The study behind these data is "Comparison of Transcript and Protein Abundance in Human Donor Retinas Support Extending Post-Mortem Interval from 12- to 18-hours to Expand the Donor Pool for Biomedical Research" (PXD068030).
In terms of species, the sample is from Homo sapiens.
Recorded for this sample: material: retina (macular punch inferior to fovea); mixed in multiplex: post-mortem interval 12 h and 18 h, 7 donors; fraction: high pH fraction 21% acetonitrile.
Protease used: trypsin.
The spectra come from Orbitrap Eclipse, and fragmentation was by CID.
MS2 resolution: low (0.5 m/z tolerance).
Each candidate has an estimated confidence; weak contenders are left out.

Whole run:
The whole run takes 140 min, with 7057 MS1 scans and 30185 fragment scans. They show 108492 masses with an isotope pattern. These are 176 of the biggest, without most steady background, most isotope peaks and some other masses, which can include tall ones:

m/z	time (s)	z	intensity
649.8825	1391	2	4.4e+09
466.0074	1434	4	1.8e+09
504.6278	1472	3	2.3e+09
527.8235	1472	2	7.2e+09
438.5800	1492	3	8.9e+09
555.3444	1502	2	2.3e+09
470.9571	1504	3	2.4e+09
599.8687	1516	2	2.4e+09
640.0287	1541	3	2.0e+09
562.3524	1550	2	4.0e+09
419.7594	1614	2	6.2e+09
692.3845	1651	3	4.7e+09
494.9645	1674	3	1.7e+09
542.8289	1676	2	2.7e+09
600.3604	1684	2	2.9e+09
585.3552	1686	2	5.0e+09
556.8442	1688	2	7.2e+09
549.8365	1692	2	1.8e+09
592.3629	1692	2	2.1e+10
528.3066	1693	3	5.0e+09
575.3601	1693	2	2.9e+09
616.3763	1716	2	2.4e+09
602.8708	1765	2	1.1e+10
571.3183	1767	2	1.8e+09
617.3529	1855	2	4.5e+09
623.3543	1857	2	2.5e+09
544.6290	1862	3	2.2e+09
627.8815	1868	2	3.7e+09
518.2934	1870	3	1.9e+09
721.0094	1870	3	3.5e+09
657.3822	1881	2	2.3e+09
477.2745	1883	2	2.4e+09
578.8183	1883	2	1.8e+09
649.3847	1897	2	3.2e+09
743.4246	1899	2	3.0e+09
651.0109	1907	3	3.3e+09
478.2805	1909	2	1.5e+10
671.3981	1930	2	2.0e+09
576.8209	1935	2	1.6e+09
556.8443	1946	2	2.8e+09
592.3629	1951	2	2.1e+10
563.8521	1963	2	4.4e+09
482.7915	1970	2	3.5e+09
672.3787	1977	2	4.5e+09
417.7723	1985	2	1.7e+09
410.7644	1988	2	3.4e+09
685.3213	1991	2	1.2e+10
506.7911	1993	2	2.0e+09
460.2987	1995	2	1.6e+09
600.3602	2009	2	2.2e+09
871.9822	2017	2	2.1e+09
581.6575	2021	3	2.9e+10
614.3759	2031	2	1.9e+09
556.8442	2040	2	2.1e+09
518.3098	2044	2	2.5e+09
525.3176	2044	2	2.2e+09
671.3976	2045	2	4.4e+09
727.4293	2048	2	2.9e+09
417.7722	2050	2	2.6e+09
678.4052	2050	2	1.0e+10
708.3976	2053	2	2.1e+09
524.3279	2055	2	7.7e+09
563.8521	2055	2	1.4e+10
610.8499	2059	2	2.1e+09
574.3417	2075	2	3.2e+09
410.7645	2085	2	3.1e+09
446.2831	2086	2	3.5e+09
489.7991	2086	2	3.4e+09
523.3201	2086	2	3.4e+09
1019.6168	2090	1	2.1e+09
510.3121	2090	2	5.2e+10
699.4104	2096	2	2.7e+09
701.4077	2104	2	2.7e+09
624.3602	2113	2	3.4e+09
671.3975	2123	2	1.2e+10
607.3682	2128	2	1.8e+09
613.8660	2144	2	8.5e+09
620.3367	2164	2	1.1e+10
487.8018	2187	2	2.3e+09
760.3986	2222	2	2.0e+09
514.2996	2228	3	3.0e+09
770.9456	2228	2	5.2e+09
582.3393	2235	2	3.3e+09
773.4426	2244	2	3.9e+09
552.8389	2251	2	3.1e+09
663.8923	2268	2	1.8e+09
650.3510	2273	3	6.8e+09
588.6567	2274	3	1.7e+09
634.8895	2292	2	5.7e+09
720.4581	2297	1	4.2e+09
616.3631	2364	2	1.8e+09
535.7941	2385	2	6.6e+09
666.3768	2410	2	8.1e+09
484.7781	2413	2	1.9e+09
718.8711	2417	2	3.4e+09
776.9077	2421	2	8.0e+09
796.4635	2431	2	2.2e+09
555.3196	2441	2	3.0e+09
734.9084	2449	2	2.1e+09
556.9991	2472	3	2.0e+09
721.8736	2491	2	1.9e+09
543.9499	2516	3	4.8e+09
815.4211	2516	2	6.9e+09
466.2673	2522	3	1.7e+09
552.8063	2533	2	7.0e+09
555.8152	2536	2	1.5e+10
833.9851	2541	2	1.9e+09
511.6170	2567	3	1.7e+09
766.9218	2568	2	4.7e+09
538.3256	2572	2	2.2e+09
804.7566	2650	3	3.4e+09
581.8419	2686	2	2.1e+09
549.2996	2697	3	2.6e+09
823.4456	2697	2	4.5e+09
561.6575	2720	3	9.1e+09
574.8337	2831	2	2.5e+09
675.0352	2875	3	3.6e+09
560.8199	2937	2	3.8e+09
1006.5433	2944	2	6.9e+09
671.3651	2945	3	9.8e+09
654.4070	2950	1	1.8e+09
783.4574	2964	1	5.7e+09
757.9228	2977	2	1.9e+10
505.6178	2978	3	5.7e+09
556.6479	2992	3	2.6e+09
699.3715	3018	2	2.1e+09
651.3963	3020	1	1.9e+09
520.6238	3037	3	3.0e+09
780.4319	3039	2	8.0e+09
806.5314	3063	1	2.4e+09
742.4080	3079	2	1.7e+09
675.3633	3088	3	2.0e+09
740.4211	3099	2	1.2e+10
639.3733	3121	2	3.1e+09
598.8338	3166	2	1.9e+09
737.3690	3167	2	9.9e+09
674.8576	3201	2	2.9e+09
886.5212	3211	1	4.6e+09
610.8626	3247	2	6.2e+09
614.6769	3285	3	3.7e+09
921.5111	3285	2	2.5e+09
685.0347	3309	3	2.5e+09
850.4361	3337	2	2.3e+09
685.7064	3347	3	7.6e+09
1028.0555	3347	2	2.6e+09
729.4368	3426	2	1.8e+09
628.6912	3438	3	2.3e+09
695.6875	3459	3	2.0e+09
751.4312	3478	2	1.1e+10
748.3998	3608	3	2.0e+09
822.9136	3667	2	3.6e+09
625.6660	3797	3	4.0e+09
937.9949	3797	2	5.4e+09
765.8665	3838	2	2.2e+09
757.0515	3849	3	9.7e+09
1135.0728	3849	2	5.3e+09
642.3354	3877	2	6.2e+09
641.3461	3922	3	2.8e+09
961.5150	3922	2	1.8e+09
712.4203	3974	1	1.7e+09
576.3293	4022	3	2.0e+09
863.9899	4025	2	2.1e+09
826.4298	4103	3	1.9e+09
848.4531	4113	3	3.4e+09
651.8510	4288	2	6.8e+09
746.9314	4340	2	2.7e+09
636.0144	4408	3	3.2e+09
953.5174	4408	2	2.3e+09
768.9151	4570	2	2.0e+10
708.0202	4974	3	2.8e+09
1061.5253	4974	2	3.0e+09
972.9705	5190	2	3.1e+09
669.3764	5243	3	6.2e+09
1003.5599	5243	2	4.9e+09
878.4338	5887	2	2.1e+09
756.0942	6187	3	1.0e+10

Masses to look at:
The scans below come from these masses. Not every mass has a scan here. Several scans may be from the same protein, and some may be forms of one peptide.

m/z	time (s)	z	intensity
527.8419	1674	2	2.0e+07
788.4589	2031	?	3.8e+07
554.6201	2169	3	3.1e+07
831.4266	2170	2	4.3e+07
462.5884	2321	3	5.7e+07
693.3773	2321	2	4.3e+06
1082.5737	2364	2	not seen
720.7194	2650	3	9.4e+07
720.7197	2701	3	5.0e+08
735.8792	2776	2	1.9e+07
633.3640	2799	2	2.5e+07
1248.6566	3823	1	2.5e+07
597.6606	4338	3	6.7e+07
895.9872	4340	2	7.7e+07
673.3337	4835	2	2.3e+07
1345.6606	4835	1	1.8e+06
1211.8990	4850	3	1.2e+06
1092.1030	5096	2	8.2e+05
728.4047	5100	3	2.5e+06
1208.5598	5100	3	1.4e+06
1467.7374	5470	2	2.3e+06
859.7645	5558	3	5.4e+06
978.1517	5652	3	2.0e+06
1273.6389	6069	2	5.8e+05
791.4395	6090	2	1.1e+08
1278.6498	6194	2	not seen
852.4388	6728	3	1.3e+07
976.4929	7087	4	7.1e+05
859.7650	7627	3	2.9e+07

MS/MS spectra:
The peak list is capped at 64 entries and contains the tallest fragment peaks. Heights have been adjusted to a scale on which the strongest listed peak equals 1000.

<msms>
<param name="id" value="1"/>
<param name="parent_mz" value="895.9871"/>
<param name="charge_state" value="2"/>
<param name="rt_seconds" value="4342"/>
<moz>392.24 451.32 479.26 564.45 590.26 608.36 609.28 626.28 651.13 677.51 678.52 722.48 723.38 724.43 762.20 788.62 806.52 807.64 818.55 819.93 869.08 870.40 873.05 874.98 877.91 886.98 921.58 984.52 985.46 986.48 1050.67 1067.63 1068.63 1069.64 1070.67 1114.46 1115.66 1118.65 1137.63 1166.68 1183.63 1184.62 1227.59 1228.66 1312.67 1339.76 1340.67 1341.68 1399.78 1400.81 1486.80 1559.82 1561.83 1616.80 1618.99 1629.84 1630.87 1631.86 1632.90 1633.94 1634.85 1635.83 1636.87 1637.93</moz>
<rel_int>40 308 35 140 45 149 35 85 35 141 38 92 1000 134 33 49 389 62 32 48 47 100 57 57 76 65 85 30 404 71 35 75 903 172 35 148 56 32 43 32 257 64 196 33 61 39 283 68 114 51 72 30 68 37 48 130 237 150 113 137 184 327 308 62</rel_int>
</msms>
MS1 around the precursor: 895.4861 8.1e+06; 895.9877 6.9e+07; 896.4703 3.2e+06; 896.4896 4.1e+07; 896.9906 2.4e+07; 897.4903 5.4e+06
Labelled peaks: y2 +LK(tmtpro) (564.45); y3 +L (677.51); y4 +E (806.52); y5 +D (921.58); y6 +F (1068.63); y7 +N(deam) (1183.63); y9 +SE (1399.78); b1 +(tmtpro)-S (392.24); b2 +S (479.26); b3 +E (608.36); b4 +N(deam) (723.38); b5 +F (870.40); b6 +D (985.46); b7 +E (1114.46); b8 +L (1227.59); b9 +L (1340.67); y4-H2O (788.62); y6-H2O (1050.67); y7-NH3 (1166.68); b3-H2O (590.26); y1 or a2 (451.32); precursor-H2O++ (886.98); b3 M+1 (609.28); y3 M+1 (678.52); b4 M+1 (724.43); y4 M+1 (807.64); b6 M+1 (986.48); y6 M+1 (1069.64); b7 M+1 (1115.66); y7 M+1 (1184.62); b8 M+1 (1228.66); b9 M+1 (1341.68); y9 M+1 (1400.81)
Possible identities:
- (tmtpro)-SSEN(deam)FDELLK(tmtpro), probability 0.99
From: Cellular retinoic acid-binding protein 1 (CRABP1, P29762)

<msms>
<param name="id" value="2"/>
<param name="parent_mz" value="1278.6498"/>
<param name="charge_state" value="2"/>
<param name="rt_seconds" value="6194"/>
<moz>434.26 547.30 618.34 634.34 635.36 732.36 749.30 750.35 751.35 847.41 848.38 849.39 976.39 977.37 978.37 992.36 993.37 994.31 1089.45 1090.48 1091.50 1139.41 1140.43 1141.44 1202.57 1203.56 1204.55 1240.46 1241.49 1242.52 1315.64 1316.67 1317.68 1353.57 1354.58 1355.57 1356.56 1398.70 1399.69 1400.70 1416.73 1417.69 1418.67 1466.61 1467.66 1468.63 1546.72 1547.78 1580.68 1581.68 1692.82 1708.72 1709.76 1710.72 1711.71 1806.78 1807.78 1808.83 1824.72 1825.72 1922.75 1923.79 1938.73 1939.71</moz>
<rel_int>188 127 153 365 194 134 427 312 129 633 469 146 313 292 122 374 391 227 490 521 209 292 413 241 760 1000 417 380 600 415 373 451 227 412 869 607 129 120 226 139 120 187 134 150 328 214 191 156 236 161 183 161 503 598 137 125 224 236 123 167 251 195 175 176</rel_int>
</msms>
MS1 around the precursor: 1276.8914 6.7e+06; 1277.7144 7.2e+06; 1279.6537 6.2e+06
Labelled peaks: no ion series assigned
Possible identities: not identified

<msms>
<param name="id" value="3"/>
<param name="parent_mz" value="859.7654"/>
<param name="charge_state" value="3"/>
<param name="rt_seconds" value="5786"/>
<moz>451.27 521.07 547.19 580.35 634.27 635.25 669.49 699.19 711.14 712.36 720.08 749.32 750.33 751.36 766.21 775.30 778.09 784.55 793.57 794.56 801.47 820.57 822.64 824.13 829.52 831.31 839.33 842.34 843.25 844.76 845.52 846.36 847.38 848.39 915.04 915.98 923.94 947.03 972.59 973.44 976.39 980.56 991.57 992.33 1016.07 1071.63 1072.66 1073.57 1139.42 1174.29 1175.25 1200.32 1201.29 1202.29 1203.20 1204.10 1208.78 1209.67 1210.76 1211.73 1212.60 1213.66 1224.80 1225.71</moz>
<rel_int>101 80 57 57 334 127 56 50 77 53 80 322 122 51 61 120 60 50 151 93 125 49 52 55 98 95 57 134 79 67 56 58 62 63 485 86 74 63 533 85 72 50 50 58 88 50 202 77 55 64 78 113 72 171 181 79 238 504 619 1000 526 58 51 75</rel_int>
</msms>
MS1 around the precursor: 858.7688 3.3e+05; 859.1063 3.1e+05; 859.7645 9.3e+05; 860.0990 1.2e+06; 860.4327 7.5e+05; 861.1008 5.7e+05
Labelled peaks: no ion series assigned
Possible identities: unidentified

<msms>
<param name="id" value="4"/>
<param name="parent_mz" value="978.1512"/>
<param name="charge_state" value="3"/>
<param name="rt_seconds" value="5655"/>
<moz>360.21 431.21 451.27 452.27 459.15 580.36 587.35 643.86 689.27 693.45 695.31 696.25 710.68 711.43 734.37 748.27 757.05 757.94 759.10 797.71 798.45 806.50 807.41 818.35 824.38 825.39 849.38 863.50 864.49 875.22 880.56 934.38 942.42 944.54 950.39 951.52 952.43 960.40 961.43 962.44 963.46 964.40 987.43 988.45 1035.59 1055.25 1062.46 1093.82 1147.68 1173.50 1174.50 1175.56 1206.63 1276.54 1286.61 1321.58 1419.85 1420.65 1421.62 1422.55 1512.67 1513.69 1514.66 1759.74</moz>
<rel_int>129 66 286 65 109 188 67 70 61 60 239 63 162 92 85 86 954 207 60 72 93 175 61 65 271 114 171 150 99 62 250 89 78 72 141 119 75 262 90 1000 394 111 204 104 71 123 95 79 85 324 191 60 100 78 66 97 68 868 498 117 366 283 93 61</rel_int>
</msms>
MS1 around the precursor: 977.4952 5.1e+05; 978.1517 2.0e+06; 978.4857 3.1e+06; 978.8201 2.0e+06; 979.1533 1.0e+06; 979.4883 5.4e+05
Labelled peaks: y1 +K(tmtpro) (451.27); y2 +E (580.36); y3 +D (695.31); y4 +E (824.38); y5 +Y (987.43); y6 +W (1173.50); y6++ (587.35); y7 +L (1286.61); y7++ (643.86); y9 +PE (1512.67); y9++ (757.05); y10++ +V (806.50); y14++ (1035.59); b4 (734.37); b5 +E (863.50); b6 +V (962.44); b8 +PF (1206.63); b9 +D (1321.58); b10 +V (1420.65); b10++ (710.68); b13 +PEL (1759.74); b13++ (880.56); b15++ +WY (1055.25); b6-H2O (944.54); y1 M+1 (452.27); y3 M+1 (696.25); y4 M+1 (825.39); b5 M+1 (864.49); b6 M+1 (963.46); y5 M+1 (988.45); y6 M+1 (1174.50); b10 M+1 (1421.62); y9 M+1 (1513.69)
Possible identities:
- (tmtpro)-EGN(deam)QEVPFDVPELWYEDEK(tmtpro), probability 0.80
- (tmtpro)-EGNQ(deam)EVPFDVPELWYEDEK(tmtpro), probability 0.15
The doubt is over which residue is modified.
From: Leucine-rich PPR motif-containing protein, mitochondrial (LRPPRC, P42704)

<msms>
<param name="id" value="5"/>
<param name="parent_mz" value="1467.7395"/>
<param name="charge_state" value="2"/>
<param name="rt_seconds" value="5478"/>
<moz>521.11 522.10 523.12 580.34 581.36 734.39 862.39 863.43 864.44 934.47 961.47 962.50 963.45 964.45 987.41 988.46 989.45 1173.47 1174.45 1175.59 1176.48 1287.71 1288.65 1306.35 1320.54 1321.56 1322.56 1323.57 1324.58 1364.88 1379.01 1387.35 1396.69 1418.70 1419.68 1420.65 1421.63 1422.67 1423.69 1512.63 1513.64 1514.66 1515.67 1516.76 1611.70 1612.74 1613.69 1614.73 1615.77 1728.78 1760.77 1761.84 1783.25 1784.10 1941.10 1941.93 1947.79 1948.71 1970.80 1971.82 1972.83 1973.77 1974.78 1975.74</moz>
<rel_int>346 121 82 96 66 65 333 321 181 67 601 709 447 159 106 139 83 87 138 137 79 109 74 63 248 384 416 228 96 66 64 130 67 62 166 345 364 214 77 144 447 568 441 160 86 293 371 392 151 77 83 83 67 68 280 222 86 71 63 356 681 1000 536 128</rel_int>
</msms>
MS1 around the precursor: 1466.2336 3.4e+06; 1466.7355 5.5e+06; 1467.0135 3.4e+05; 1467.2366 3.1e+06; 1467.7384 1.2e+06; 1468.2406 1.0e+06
Labelled peaks: y2 +EK(tmtpro) (580.34); y5 +YED (987.41); y6 +W (1173.47); y9 +PEL (1512.63); y10 +V (1611.70); y13 +PFD (1970.80); b5 (862.39); b6 +V (961.47); b9 +PFD (1320.54); b10 +V (1419.68)
Possible identities:
- (tmtpro)-EGNQEVPFDVPELWYEDEK(tmtpro) selected as M+3, probability 0.70
- something else, probability 0.30
From: Leucine-rich PPR motif-containing protein, mitochondrial (LRPPRC, P42704), if the peptide is right

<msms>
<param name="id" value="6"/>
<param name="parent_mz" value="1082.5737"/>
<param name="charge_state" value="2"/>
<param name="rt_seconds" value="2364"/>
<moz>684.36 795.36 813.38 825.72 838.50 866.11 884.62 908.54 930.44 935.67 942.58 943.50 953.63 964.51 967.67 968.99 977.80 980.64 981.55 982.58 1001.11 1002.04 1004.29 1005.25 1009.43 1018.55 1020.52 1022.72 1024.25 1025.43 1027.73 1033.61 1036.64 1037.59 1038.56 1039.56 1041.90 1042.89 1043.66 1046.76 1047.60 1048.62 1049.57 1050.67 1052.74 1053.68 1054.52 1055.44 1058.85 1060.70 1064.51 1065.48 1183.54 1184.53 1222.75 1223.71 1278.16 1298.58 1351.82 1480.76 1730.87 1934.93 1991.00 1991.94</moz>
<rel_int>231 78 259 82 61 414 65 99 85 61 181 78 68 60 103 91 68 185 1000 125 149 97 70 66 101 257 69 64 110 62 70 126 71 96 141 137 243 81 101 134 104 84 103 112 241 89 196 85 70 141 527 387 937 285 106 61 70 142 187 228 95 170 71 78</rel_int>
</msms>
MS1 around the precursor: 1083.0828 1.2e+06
Labelled peaks: y6 (684.36); y7 +E (813.38); y10 +IQE (1183.54); y11 +D (1298.58); y12 +K(tmtpro) (1730.87); y12++ (866.11); b3 +(tmtpro)-EK(tmtpro)D (981.55); b5 +IQ (1222.75); b6 +E (1351.82); b7 +E (1480.76); b10++ +STF (908.54); y7-H2O (795.36); b3-NH3 (964.51); a2 (838.50); a3 (953.63); b3 M+1 (982.58); y10 M+1 (1184.53); b5 M+1 (1223.71)
Possible identities:
- (tmtpro)-EK(tmtpro)DIQEESTFSSR, probability 0.99
From: Leucine-rich PPR motif-containing protein, mitochondrial (LRPPRC, P42704)

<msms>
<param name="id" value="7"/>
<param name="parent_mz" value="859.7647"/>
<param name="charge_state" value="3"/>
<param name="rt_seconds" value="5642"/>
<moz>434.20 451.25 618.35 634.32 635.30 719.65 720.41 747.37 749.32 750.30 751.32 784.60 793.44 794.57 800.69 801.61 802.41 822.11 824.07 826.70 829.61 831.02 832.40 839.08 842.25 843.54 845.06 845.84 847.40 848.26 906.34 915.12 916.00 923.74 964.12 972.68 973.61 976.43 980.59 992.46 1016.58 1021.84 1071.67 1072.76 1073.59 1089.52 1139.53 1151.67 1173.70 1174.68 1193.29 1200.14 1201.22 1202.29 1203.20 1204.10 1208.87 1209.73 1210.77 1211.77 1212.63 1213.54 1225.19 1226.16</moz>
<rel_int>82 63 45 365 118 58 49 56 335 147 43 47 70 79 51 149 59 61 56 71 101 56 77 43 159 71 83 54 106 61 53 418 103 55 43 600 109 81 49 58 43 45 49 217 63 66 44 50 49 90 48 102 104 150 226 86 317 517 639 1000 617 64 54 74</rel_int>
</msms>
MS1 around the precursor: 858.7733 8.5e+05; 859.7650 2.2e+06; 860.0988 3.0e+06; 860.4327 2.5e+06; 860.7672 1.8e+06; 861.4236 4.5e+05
Labelled peaks: no ion series assigned
Possible identities: no confident match

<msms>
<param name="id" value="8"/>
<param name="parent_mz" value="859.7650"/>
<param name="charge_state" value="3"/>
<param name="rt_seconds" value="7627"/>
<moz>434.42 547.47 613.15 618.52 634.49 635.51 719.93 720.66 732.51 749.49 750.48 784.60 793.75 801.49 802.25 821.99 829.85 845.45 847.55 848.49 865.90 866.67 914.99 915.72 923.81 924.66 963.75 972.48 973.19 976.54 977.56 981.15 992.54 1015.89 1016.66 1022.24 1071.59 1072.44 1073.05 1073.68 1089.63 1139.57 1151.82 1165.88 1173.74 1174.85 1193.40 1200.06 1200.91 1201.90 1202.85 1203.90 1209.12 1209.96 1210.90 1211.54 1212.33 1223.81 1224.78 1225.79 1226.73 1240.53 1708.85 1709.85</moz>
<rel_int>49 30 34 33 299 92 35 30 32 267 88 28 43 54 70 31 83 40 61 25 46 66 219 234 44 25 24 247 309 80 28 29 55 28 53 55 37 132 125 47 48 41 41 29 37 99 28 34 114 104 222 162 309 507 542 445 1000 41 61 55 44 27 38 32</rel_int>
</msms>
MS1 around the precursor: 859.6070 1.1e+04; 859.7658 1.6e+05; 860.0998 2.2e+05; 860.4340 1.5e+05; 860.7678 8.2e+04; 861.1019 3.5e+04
Labelled peaks: no ion series assigned
Possible identities: unassigned

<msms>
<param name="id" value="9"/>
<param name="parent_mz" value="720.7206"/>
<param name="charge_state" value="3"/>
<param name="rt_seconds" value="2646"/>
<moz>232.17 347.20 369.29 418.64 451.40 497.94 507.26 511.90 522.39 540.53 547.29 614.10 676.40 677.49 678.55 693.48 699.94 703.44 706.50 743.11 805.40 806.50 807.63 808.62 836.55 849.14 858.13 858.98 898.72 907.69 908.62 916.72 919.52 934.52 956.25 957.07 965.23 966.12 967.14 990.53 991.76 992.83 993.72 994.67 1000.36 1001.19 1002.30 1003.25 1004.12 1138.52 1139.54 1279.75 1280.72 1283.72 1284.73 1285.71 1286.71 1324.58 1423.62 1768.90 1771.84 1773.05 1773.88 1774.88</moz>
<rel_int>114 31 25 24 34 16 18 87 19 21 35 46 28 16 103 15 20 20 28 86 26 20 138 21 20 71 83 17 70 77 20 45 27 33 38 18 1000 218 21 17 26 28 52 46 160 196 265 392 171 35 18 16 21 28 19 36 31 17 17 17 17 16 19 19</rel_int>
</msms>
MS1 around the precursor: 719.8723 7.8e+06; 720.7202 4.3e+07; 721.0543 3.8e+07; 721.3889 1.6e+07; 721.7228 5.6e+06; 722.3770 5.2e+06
Labelled peaks: y2 +GR (232.17); y3 +D (347.20); y5 +TV (547.29); y6 +E (676.40); y7 +E (805.40); y8 +E (934.52); y10 +GF (1138.52); y12 +GE (1324.58); y13 +V (1423.62); b1++ +(tmtpro)-K(tmtpro) (369.29); b2 +V (836.55); b4++ +GE (511.90); b5++ +G (540.53); b6++ +F (614.10); b7++ +E (678.55); b8++ +E (743.11); b9++ +E (807.63); b10++ +T (858.13); b11++ +V (907.69); b12++ +D (965.23); b13++ +G (993.72); y13-H2O++ (703.44); b10-H2O++ (849.14); b11-H2O++ (898.72); b12-H2O++ (956.25); y6 M+1 (677.49); y10 M+1 (1139.54)
Possible identities:
- (tmtpro)-K(tmtpro)VGEGFEEETVDGR, probability 0.99
From: Cellular retinoic acid-binding protein 1 (CRABP1, P29762)

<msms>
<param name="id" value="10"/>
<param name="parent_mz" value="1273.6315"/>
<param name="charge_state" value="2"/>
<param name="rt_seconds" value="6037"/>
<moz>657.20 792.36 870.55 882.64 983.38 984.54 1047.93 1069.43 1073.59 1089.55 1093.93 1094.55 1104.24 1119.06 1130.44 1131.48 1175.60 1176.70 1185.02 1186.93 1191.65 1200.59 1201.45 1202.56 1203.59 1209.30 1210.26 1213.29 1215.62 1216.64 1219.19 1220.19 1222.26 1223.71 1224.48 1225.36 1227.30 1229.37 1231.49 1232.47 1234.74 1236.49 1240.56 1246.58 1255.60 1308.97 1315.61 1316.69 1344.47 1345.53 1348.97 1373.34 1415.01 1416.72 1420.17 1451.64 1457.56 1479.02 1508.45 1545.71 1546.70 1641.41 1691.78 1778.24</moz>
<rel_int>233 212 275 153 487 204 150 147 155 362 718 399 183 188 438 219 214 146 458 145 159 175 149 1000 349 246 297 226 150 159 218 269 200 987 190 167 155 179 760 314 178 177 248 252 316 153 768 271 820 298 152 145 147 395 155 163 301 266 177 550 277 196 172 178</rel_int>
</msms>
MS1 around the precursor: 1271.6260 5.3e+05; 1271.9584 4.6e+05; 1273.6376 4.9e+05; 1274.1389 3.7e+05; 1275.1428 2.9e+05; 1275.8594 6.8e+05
Labelled peaks: y9 (983.38); y10 +F (1130.44); y11 +T (1231.49); y12 +L (1344.47); y13 +I (1457.56); b7 (1089.55); b8 +I (1202.56); b9 +L (1315.61); b10 +T (1416.72); b13 +FGA (1691.78); b11-H2O (1545.71); y9 M+1 (984.54); y10 M+1 (1131.48); b8 M+1 (1203.59); y11 M+1 (1232.47); b9 M+1 (1316.69); y12 M+1 (1345.53); b11-H2O M+1 (1546.70)
Possible identities:
- (tmtpro)-ELANDELILTFGADDVVC(triox)TR, probability 0.35
- something else, probability 0.65
From: Cellular retinoic acid-binding protein 1 (CRABP1, P29762), if the peptide is right

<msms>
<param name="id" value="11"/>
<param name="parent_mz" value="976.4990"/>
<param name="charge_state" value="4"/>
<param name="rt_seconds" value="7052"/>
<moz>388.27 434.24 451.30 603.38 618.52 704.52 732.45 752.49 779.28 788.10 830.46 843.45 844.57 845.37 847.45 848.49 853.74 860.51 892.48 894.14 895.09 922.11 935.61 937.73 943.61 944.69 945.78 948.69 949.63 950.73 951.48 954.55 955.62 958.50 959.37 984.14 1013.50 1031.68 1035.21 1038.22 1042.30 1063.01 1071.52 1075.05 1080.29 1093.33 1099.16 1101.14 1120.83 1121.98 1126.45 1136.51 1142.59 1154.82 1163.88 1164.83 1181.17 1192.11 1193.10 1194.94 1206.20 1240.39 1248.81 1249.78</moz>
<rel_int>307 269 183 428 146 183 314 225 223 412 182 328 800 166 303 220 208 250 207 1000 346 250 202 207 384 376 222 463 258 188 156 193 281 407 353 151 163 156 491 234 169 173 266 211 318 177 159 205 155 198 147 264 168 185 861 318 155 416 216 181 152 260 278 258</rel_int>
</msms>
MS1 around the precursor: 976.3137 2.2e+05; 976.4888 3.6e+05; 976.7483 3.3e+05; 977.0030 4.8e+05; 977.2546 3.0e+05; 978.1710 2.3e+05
Labelled peaks: y6 (779.28); y9++ +K(tmtpro)PV (704.52); b1 +(tmtpro)-E (434.24); b5 (830.46); b6 +L (943.61); b7 +Q (1071.52); b8 +A (1142.59); b15++ (922.11); b17++ +LL (1035.21); b18++ +Q (1099.16); b19++ +E (1163.88); b20++ +G (1192.11); b21++ +L (1248.81)
Possible identities:
- (tmtpro)-EPEGLLQAGGQEAEELLQEGLK(tmtpro)PVLEEC(cam)DN, probability 0.90
From: Paraneoplastic antigen-like protein 6A (PNMA6A, P0CW24)

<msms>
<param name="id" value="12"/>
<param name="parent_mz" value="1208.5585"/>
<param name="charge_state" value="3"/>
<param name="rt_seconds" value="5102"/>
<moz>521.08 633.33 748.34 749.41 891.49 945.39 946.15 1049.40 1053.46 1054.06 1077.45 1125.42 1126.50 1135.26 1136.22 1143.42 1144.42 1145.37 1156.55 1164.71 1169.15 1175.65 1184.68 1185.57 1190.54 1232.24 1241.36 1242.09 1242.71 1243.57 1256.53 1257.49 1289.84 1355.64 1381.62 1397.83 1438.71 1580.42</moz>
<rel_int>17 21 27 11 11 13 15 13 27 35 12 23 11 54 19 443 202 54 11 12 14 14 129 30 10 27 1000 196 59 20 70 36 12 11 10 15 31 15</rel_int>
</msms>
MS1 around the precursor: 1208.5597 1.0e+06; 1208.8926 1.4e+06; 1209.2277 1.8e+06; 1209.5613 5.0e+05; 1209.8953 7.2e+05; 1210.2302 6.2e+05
Labelled peaks: y6 (633.33); y7 +D (748.34); y10 +PC(triox)F (1143.42); y11 +I (1256.53); b16++ (1053.46); b17++ +Y (1135.26); b18++ +V (1184.68); b19++ +I (1241.36); b22++ +PC(triox)F (1438.71); y10-H2O (1125.42); b19-H2O++ (1232.24); y7 M+1 (749.41); y10-H2O M+1 (1126.50); y10 M+1 (1144.42); y11 M+1 (1257.49)
Possible identities:
- (tmtpro)-GMQELGVHPDQETYTDYVIPC(triox)FDSVNSAR, probability 0.40
- something else, probability 0.60
From: Leucine-rich PPR motif-containing protein, mitochondrial (LRPPRC, P42704), if the peptide is right

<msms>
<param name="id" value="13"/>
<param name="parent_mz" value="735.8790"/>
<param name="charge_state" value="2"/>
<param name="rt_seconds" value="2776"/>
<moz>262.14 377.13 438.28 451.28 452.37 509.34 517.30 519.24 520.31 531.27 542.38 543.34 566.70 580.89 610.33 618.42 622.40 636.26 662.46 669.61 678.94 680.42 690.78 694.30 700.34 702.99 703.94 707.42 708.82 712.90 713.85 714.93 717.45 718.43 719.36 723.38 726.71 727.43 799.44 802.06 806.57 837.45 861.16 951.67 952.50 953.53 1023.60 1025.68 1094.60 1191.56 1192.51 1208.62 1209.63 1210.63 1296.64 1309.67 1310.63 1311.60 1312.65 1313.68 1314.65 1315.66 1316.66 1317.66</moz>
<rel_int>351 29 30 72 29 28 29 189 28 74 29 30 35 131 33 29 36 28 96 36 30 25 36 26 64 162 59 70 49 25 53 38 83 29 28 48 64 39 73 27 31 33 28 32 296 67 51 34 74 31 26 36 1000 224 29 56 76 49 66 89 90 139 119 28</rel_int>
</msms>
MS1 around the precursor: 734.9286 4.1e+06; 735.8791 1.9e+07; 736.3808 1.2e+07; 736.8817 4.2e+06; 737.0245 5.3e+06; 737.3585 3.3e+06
Labelled peaks: y2 +SR (262.14); y3 +N(deam) (377.13); y5 +AA (519.24); b2 +(tmtpro)-GF (509.34); b3 +T (610.33); b4 +L (723.38); b5 +N (837.45); b6 +D (952.50); b7 +A (1023.60); b8 +A (1094.60); b9 +N(deam) (1209.63); b10 +S (1296.64); b9-H2O (1191.56); y5 M+1 (520.31); b6 M+1 (953.53); b9 M+1 (1210.63)
Possible identities:
- (tmtpro)-GFTLNDAAN(deam)SR, probability 0.99
From: Leucine-rich PPR motif-containing protein, mitochondrial (LRPPRC, P42704)

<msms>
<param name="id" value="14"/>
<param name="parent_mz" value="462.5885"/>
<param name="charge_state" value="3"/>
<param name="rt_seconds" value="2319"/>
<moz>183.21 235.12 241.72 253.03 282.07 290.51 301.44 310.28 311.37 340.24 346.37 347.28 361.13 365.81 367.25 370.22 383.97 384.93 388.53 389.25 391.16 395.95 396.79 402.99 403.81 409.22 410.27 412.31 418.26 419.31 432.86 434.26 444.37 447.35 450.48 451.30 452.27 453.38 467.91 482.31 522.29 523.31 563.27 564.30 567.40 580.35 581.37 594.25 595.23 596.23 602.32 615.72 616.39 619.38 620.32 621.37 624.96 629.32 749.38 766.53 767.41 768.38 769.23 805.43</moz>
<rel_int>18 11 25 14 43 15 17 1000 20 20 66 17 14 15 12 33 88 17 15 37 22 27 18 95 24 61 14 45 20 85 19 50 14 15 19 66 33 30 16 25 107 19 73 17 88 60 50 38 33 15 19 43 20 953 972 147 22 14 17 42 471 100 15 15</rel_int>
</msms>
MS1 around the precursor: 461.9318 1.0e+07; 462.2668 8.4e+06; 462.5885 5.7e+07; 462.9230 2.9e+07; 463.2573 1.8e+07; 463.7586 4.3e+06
Labelled peaks: y3 +RPH (409.22); y4 +I (522.29); y5 +P (619.38); y5++ (310.28); y6 +F (766.53); y6++ (383.97); y7++ +G (412.31); b1 +(tmtpro)-E (434.26); b2 +E (563.27); b3 +G (620.32); b4 +F (767.41); b7++ +PIR (567.40); y3 M+1 (410.27); y4 M+1 (523.31); b2 M+1 (564.30); b3 M+1 (621.37); b4 M+1 (768.38)
Possible identities:
- (tmtpro)-EEGFPIRPH, probability 0.99
From: Leucine-rich PPR motif-containing protein, mitochondrial (LRPPRC, P42704)

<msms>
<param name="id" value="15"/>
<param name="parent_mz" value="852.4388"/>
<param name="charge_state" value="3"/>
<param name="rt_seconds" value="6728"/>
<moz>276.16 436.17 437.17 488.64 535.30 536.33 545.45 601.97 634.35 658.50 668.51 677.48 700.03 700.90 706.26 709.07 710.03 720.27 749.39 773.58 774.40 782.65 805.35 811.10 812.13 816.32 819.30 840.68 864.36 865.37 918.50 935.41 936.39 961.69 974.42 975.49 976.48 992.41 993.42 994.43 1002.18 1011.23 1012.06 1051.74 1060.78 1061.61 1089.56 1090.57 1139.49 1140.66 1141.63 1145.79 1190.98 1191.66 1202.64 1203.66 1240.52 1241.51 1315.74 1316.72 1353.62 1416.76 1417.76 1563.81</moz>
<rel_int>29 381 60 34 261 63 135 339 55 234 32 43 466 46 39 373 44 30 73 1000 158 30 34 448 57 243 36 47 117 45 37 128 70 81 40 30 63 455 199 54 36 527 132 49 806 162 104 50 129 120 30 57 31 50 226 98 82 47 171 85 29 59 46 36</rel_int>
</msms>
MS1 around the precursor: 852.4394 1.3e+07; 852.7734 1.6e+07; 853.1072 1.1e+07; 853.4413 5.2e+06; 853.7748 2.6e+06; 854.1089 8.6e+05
Labelled peaks: y2 +TR (276.16); y3 +C(cam) (436.17); y4 +V (535.30); y5 +V (634.35); y6 +D (749.39); y7 +D (864.36); y8 +A (935.41); y9 +G (992.41); y10 +F (1139.49); y11 +T (1240.52); y12 +L (1353.62); y12++ (677.48); b6 (976.48); b7 +L (1089.56); b7++ (545.45); b8 +I (1202.64); b8++ (601.97); b9 +L (1315.74); b9++ (658.50); b10 +T (1416.76); b10++ (709.07); b11 +F (1563.81); b11++ (782.65); b12++ +G (811.10); b15++ +ADD (961.69); b16++ +V (1011.23); b17++ +V (1060.78); b19++ +C(cam)T (1190.98); y9-H2O (974.42); b10-H2O++ (700.03); b11-H2O++ (773.58); b16-H2O++ (1002.18); y3 M+1 (437.17); y4 M+1 (536.33); y7 M+1 (865.37); y8 M+1 (936.39); y9 M+1 (993.42); b7 M+1 (1090.57); b8 M+1 (1203.66); y11 M+1 (1241.51); b9 M+1 (1316.72); b10 M+1 (1417.76)
Possible identities:
- (tmtpro)-ELANDELILTFGADDVVC(cam)TR, probability 0.99
From: Cellular retinoic acid-binding protein 1 (CRABP1, P29762)

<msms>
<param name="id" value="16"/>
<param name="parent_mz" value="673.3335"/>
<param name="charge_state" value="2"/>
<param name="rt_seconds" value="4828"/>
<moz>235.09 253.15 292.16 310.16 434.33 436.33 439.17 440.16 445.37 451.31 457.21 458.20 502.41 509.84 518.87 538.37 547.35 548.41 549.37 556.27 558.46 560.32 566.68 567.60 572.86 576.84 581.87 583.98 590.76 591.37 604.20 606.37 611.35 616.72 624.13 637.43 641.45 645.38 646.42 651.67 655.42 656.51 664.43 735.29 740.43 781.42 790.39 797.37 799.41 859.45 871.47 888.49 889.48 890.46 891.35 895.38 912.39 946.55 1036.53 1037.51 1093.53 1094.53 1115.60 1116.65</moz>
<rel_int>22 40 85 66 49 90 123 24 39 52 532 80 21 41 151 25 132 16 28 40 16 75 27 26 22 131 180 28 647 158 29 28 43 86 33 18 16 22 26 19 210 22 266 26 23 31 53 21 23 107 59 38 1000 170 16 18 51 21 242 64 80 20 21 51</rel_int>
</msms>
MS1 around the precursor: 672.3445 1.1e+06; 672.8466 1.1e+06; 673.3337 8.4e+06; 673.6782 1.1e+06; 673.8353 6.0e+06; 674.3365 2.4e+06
Labelled peaks: y2 +SF (253.15); y3 +G (310.16); y4 +F (457.21); y5 +V (556.27); y7 +PS (740.43); y8 +G (797.37); y9 +D (912.39); b1 +(tmtpro)-E (434.33); b2 +D (549.37); b3 +G (606.37); b5 +PS (790.39); b6 +V (889.48); b7 +F (1036.53); b8 +G (1093.53); y2-H2O (235.09); y3-H2O (292.16); y4-H2O (439.17); b6-H2O (871.47); precursor-H2O++ (664.43); y4 M+1 (458.20); b6 M+1 (890.46); b7 M+1 (1037.51); b8 M+1 (1094.53)
Possible identities:
- (tmtpro)-EDGPSVFGSF, probability 0.99
From: Leucine-rich PPR motif-containing protein, mitochondrial (LRPPRC, P42704)

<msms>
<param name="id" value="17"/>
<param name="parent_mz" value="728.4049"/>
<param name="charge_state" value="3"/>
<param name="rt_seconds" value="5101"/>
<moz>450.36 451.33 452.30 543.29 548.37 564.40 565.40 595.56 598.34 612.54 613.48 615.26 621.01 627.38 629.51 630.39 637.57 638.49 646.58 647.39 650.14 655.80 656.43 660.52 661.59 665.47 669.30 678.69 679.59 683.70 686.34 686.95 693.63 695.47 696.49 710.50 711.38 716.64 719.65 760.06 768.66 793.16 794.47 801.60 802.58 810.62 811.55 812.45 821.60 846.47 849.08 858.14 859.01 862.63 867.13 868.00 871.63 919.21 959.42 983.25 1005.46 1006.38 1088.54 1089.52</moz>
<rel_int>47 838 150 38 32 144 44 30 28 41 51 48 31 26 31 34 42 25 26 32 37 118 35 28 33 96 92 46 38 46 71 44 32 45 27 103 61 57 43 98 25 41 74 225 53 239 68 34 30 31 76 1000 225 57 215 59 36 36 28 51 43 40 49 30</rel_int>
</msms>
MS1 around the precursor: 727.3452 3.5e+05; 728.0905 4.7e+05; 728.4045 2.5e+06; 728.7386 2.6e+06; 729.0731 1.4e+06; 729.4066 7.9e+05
Labelled peaks: y1 +K(tmtpro) (451.33); y2 +L (564.40); y3 +T (665.47); y4 +E (794.47); y9++ (669.30); b5 (543.29); b6 +S (630.39); b8 +SE (846.47); b9 +L (959.42); b10 +E (1088.54); b14++ (760.06); b15++ +T (810.62); b16++ +L (867.13); b15-H2O++ (801.60); b16-H2O++ (858.14); y1 M+1 (452.30); y2 M+1 (565.40); b10 M+1 (1089.52)
Possible identities:
- TVQLTSSELESTLETLK(tmtpro), probability 0.99
From: Leucine-rich PPR motif-containing protein, mitochondrial (LRPPRC, P42704)

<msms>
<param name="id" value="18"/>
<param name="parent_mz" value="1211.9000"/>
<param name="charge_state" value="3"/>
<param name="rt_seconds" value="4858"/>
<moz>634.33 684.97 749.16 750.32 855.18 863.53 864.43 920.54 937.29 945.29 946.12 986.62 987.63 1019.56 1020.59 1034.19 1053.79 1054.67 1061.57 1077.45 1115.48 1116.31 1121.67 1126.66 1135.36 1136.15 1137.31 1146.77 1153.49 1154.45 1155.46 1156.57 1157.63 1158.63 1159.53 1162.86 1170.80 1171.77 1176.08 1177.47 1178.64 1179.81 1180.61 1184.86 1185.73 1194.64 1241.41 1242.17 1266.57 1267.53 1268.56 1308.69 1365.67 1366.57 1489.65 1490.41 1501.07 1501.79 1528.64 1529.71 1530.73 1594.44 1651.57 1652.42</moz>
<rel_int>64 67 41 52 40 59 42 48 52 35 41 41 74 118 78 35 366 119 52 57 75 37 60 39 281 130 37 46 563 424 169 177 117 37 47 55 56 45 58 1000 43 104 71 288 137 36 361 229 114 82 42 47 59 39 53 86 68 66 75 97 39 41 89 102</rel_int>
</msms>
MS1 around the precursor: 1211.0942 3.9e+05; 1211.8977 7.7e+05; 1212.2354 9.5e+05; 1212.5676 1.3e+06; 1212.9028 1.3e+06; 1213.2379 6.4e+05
Labelled peaks: y6 (634.33); y10 (1153.49); y11 +I (1266.57); y12 +V (1365.67); y13 +Y (1528.64); b4 (750.32); b5 +L (863.53); b6 +G (920.54); b7 +V (1019.56); b8 +H (1156.57); b10++ +PD (684.97); b16++ (1053.79); b17++ +Y (1135.36); b18++ +V (1184.86); b19++ +I (1241.41); b26++ (1651.57); b5 M+1 (864.43); b7 M+1 (1020.59); y10 M+1 (1154.45); b8 M+1 (1157.63); y11 M+1 (1267.53); y12 M+1 (1366.57)
Possible identities:
- (tmtpro)-GMQELGVHPDQETYTDYVIPC(cam)FDSVN(deam)SAR, probability 0.90
From: Leucine-rich PPR motif-containing protein, mitochondrial (LRPPRC, P42704)

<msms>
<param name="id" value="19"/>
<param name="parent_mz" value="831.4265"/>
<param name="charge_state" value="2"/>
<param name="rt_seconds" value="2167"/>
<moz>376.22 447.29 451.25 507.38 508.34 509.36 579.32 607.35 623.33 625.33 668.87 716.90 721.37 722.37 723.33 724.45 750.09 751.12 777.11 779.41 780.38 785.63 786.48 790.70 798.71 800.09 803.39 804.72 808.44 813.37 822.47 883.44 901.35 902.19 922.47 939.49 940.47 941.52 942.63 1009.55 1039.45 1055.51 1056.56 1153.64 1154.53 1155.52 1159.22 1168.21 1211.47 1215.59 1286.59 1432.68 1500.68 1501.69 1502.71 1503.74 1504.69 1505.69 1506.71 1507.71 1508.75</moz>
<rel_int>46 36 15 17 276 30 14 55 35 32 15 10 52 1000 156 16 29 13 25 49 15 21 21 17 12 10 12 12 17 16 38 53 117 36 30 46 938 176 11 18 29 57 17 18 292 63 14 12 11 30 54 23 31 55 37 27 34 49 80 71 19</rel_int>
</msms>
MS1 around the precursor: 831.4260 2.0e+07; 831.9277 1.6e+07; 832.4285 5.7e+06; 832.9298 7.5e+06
Labelled peaks: y2 +GK(tmtpro) (508.34); y3 +D (623.33); y4 +Y (786.48); y5 +P (883.44); y6 +G (940.47); y7 +N(deam) (1055.51); y8 +C(cam) (1215.59); y9 +A (1286.59); b1 +(tmtpro)-A (376.22); b2 +A (447.29); b3 +C(cam) (607.35); b4 +N(deam) (722.37); b5 +G (779.41); b7 +PY (1039.45); b8 +D (1154.53); y6-H2O (922.47); a3 (579.32); precursor-H2O++ (822.47); y2 M+1 (509.36); b4 M+1 (723.33); b5 M+1 (780.38); y6 M+1 (941.52); y7 M+1 (1056.56); b8 M+1 (1155.52)
Possible identities:
- (tmtpro)-AAC(cam)N(deam)GPYDGK(tmtpro), probability 0.99
From: Isoform 2 of Glyoxalase domain-containing protein 4 (GLOD4, Q9HC38-2) (or a close relative)

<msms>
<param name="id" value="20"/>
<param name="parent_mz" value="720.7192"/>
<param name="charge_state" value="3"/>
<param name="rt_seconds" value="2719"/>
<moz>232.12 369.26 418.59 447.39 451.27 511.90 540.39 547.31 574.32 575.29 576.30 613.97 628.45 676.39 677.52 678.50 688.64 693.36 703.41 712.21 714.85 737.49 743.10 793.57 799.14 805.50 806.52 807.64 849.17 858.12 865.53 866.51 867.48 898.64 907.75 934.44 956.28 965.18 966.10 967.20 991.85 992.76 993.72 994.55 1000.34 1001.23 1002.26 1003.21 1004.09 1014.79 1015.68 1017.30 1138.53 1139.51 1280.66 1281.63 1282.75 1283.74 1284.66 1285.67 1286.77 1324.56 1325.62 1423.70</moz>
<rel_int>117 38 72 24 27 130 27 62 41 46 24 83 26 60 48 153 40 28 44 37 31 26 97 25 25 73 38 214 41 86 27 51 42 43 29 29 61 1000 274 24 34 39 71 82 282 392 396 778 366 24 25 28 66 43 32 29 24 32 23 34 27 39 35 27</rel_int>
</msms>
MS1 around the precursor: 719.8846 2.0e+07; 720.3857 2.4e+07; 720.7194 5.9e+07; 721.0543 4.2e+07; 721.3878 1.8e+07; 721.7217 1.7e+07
Same precursor as scan 9. The peaks in common include scan 9's y2, y5, y6, y7, y8, y10, y12 and y13.
Labelled peaks: y2 +GR (232.12); y5 +TVD (547.31); y6 +E (676.39); y7 +E (805.50); y8 +E (934.44); y10 +GF (1138.53); y12 +GE (1324.56); y13 +V (1423.70); b1 +(tmtpro)-K(tmtpro) (737.49); b1++ (369.26); b3++ +VG (447.39); b4++ +E (511.90); b5++ +G (540.39); b6++ +F (613.97); b7++ +E (678.50); b8++ +E (743.10); b9++ +E (807.64); b10++ +T (858.12); b11++ +V (907.75); b12++ +D (965.18); b13++ +G (993.72); y7 M+1 (806.52); y10 M+1 (1139.51); y12 M+1 (1325.62)
Possible identities:
- (tmtpro)-K(tmtpro)VGEGFEEETVDGR, probability 0.99
From: Cellular retinoic acid-binding protein 1 (CRABP1, P29762)

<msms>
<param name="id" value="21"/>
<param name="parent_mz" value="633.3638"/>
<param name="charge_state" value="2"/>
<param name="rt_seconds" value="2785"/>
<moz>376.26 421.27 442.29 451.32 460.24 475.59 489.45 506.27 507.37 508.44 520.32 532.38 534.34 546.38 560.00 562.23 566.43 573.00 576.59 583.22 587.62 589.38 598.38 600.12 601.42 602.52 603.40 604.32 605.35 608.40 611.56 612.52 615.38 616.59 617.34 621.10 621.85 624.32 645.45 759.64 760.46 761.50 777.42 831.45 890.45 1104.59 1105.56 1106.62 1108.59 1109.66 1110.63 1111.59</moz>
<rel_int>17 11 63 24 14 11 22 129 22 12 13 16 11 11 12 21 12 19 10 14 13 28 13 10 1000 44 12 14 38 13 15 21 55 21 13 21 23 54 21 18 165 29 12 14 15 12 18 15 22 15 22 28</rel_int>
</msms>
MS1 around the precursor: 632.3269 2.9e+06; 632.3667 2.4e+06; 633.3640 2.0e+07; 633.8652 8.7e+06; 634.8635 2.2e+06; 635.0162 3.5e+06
Labelled peaks: y4 (506.27); b2 +(tmtpro)-AL (489.45); b4 +GV (645.45); b5 +N(deam) (760.46); precursor-H2O++ (624.32); y4 M+1 (507.37); b5 M+1 (761.50)
Possible identities:
- (tmtpro)-ALGVN(deam)AM(ox)LR, probability 0.99
From: Cellular retinoic acid-binding protein 1 (CRABP1, P29762)

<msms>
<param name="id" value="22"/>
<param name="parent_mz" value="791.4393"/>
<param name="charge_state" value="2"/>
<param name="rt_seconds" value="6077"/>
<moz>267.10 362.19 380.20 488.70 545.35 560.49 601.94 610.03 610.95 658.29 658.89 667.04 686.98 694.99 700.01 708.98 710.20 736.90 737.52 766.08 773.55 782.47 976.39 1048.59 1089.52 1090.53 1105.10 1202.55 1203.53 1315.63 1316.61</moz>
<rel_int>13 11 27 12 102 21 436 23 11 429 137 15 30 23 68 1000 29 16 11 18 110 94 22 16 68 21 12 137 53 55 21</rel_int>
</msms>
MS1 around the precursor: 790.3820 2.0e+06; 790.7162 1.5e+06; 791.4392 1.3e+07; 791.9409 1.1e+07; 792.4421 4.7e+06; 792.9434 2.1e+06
Relative to scan 15, this peptide measures about 973.43 Da lighter. Shared peaks include scan 15's b6, b7, b8 and b9. Shifted by that mass: scan 15's y11 to 267.10 (y2 here), y12 to 380.20 (y3 here).
Labelled peaks: y2 +TF (267.10); y3 +L (380.20); b6 (976.39); b7 +L (1089.52); b8 +I (1202.55); b9 +L (1315.63); precursor-H2O++ (782.47); b7 M+1 (1090.53); b8 M+1 (1203.53); b9 M+1 (1316.61)
Possible identities:
- (tmtpro)-ELANDELILTF, probability 0.90
From: Cellular retinoic acid-binding protein 1 (CRABP1, P29762)

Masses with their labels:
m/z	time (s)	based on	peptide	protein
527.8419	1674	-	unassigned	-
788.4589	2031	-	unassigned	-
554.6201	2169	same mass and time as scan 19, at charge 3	(tmtpro)-AAC(cam)N(deam)GPYDGK(tmtpro)	GLOD4 (or a close relative)
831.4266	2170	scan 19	(tmtpro)-AAC(cam)N(deam)GPYDGK(tmtpro)	GLOD4 (or a close relative)
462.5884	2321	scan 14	(tmtpro)-EEGFPIRPH	LRPPRC
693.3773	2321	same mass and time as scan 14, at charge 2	(tmtpro)-EEGFPIRPH	LRPPRC
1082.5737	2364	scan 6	(tmtpro)-EK(tmtpro)DIQEESTFSSR	LRPPRC
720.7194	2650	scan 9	(tmtpro)-K(tmtpro)VGEGFEEETVDGR	CRABP1
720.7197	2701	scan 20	(tmtpro)-K(tmtpro)VGEGFEEETVDGR	CRABP1
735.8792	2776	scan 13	(tmtpro)-GFTLNDAAN(deam)SR	LRPPRC
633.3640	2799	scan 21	(tmtpro)-ALGVN(deam)AM(ox)LR	CRABP1
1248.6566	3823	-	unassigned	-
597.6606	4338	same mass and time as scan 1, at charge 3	(tmtpro)-SSEN(deam)FDELLK(tmtpro)	CRABP1
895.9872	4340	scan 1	(tmtpro)-SSEN(deam)FDELLK(tmtpro)	CRABP1
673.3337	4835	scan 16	(tmtpro)-EDGPSVFGSF	LRPPRC
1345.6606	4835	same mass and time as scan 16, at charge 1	(tmtpro)-EDGPSVFGSF	LRPPRC
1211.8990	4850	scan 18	(tmtpro)-GMQELGVHPDQETYTDYVIPC(cam)FDSVN(deam)SAR	LRPPRC
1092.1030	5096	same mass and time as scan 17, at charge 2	TVQLTSSELESTLETLK(tmtpro)	LRPPRC
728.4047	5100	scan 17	TVQLTSSELESTLETLK(tmtpro)	LRPPRC
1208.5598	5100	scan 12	(tmtpro)-GMQELGVHPDQETYTDYVIPC(triox)FDSVNSAR (only a guess)	LRPPRC, if the peptide is right
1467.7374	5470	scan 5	(tmtpro)-EGNQEVPFDVPELWYEDEK(tmtpro) selected as M+3 (uncertain)	LRPPRC, if the peptide is right
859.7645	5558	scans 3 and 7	unassigned	-
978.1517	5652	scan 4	(tmtpro)-EGN(deam)QEVPFDVPELWYEDEK(tmtpro) (site uncertain)	LRPPRC
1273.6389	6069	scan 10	(tmtpro)-ELANDELILTFGADDVVC(triox)TR (only a guess)	CRABP1, if the peptide is right
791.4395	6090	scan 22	(tmtpro)-ELANDELILTF	CRABP1
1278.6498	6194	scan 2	unassigned	-
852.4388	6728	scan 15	(tmtpro)-ELANDELILTFGADDVVC(cam)TR	CRABP1
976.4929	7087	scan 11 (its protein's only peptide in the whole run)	(tmtpro)-EPEGLLQAGGQEAEELLQEGLK(tmtpro)PVLEEC(cam)DN	PNMA6A (rests on one peptide)
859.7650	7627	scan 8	unassigned	-

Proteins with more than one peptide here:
- Scans 1, 9, 15, 20, 21 and 22: 5 peptides of Cellular retinoic acid-binding protein 1 (CRABP1, P29762). These scans cover residues 12-30, 67-80 and 113-132 of its 137 residues. Scan 10 may belong here too.
- Scans 4, 6, 13, 14, 16, 17 and 18: 7 peptides of Leucine-rich PPR motif-containing protein, mitochondrial (LRPPRC, P42704). These scans cover residues 65-77, 366-375, 432-440, 464-492, 656-672, 1002-1020 and 1099-1109 of its 1394 residues. Scans 5 and 12 may belong here too.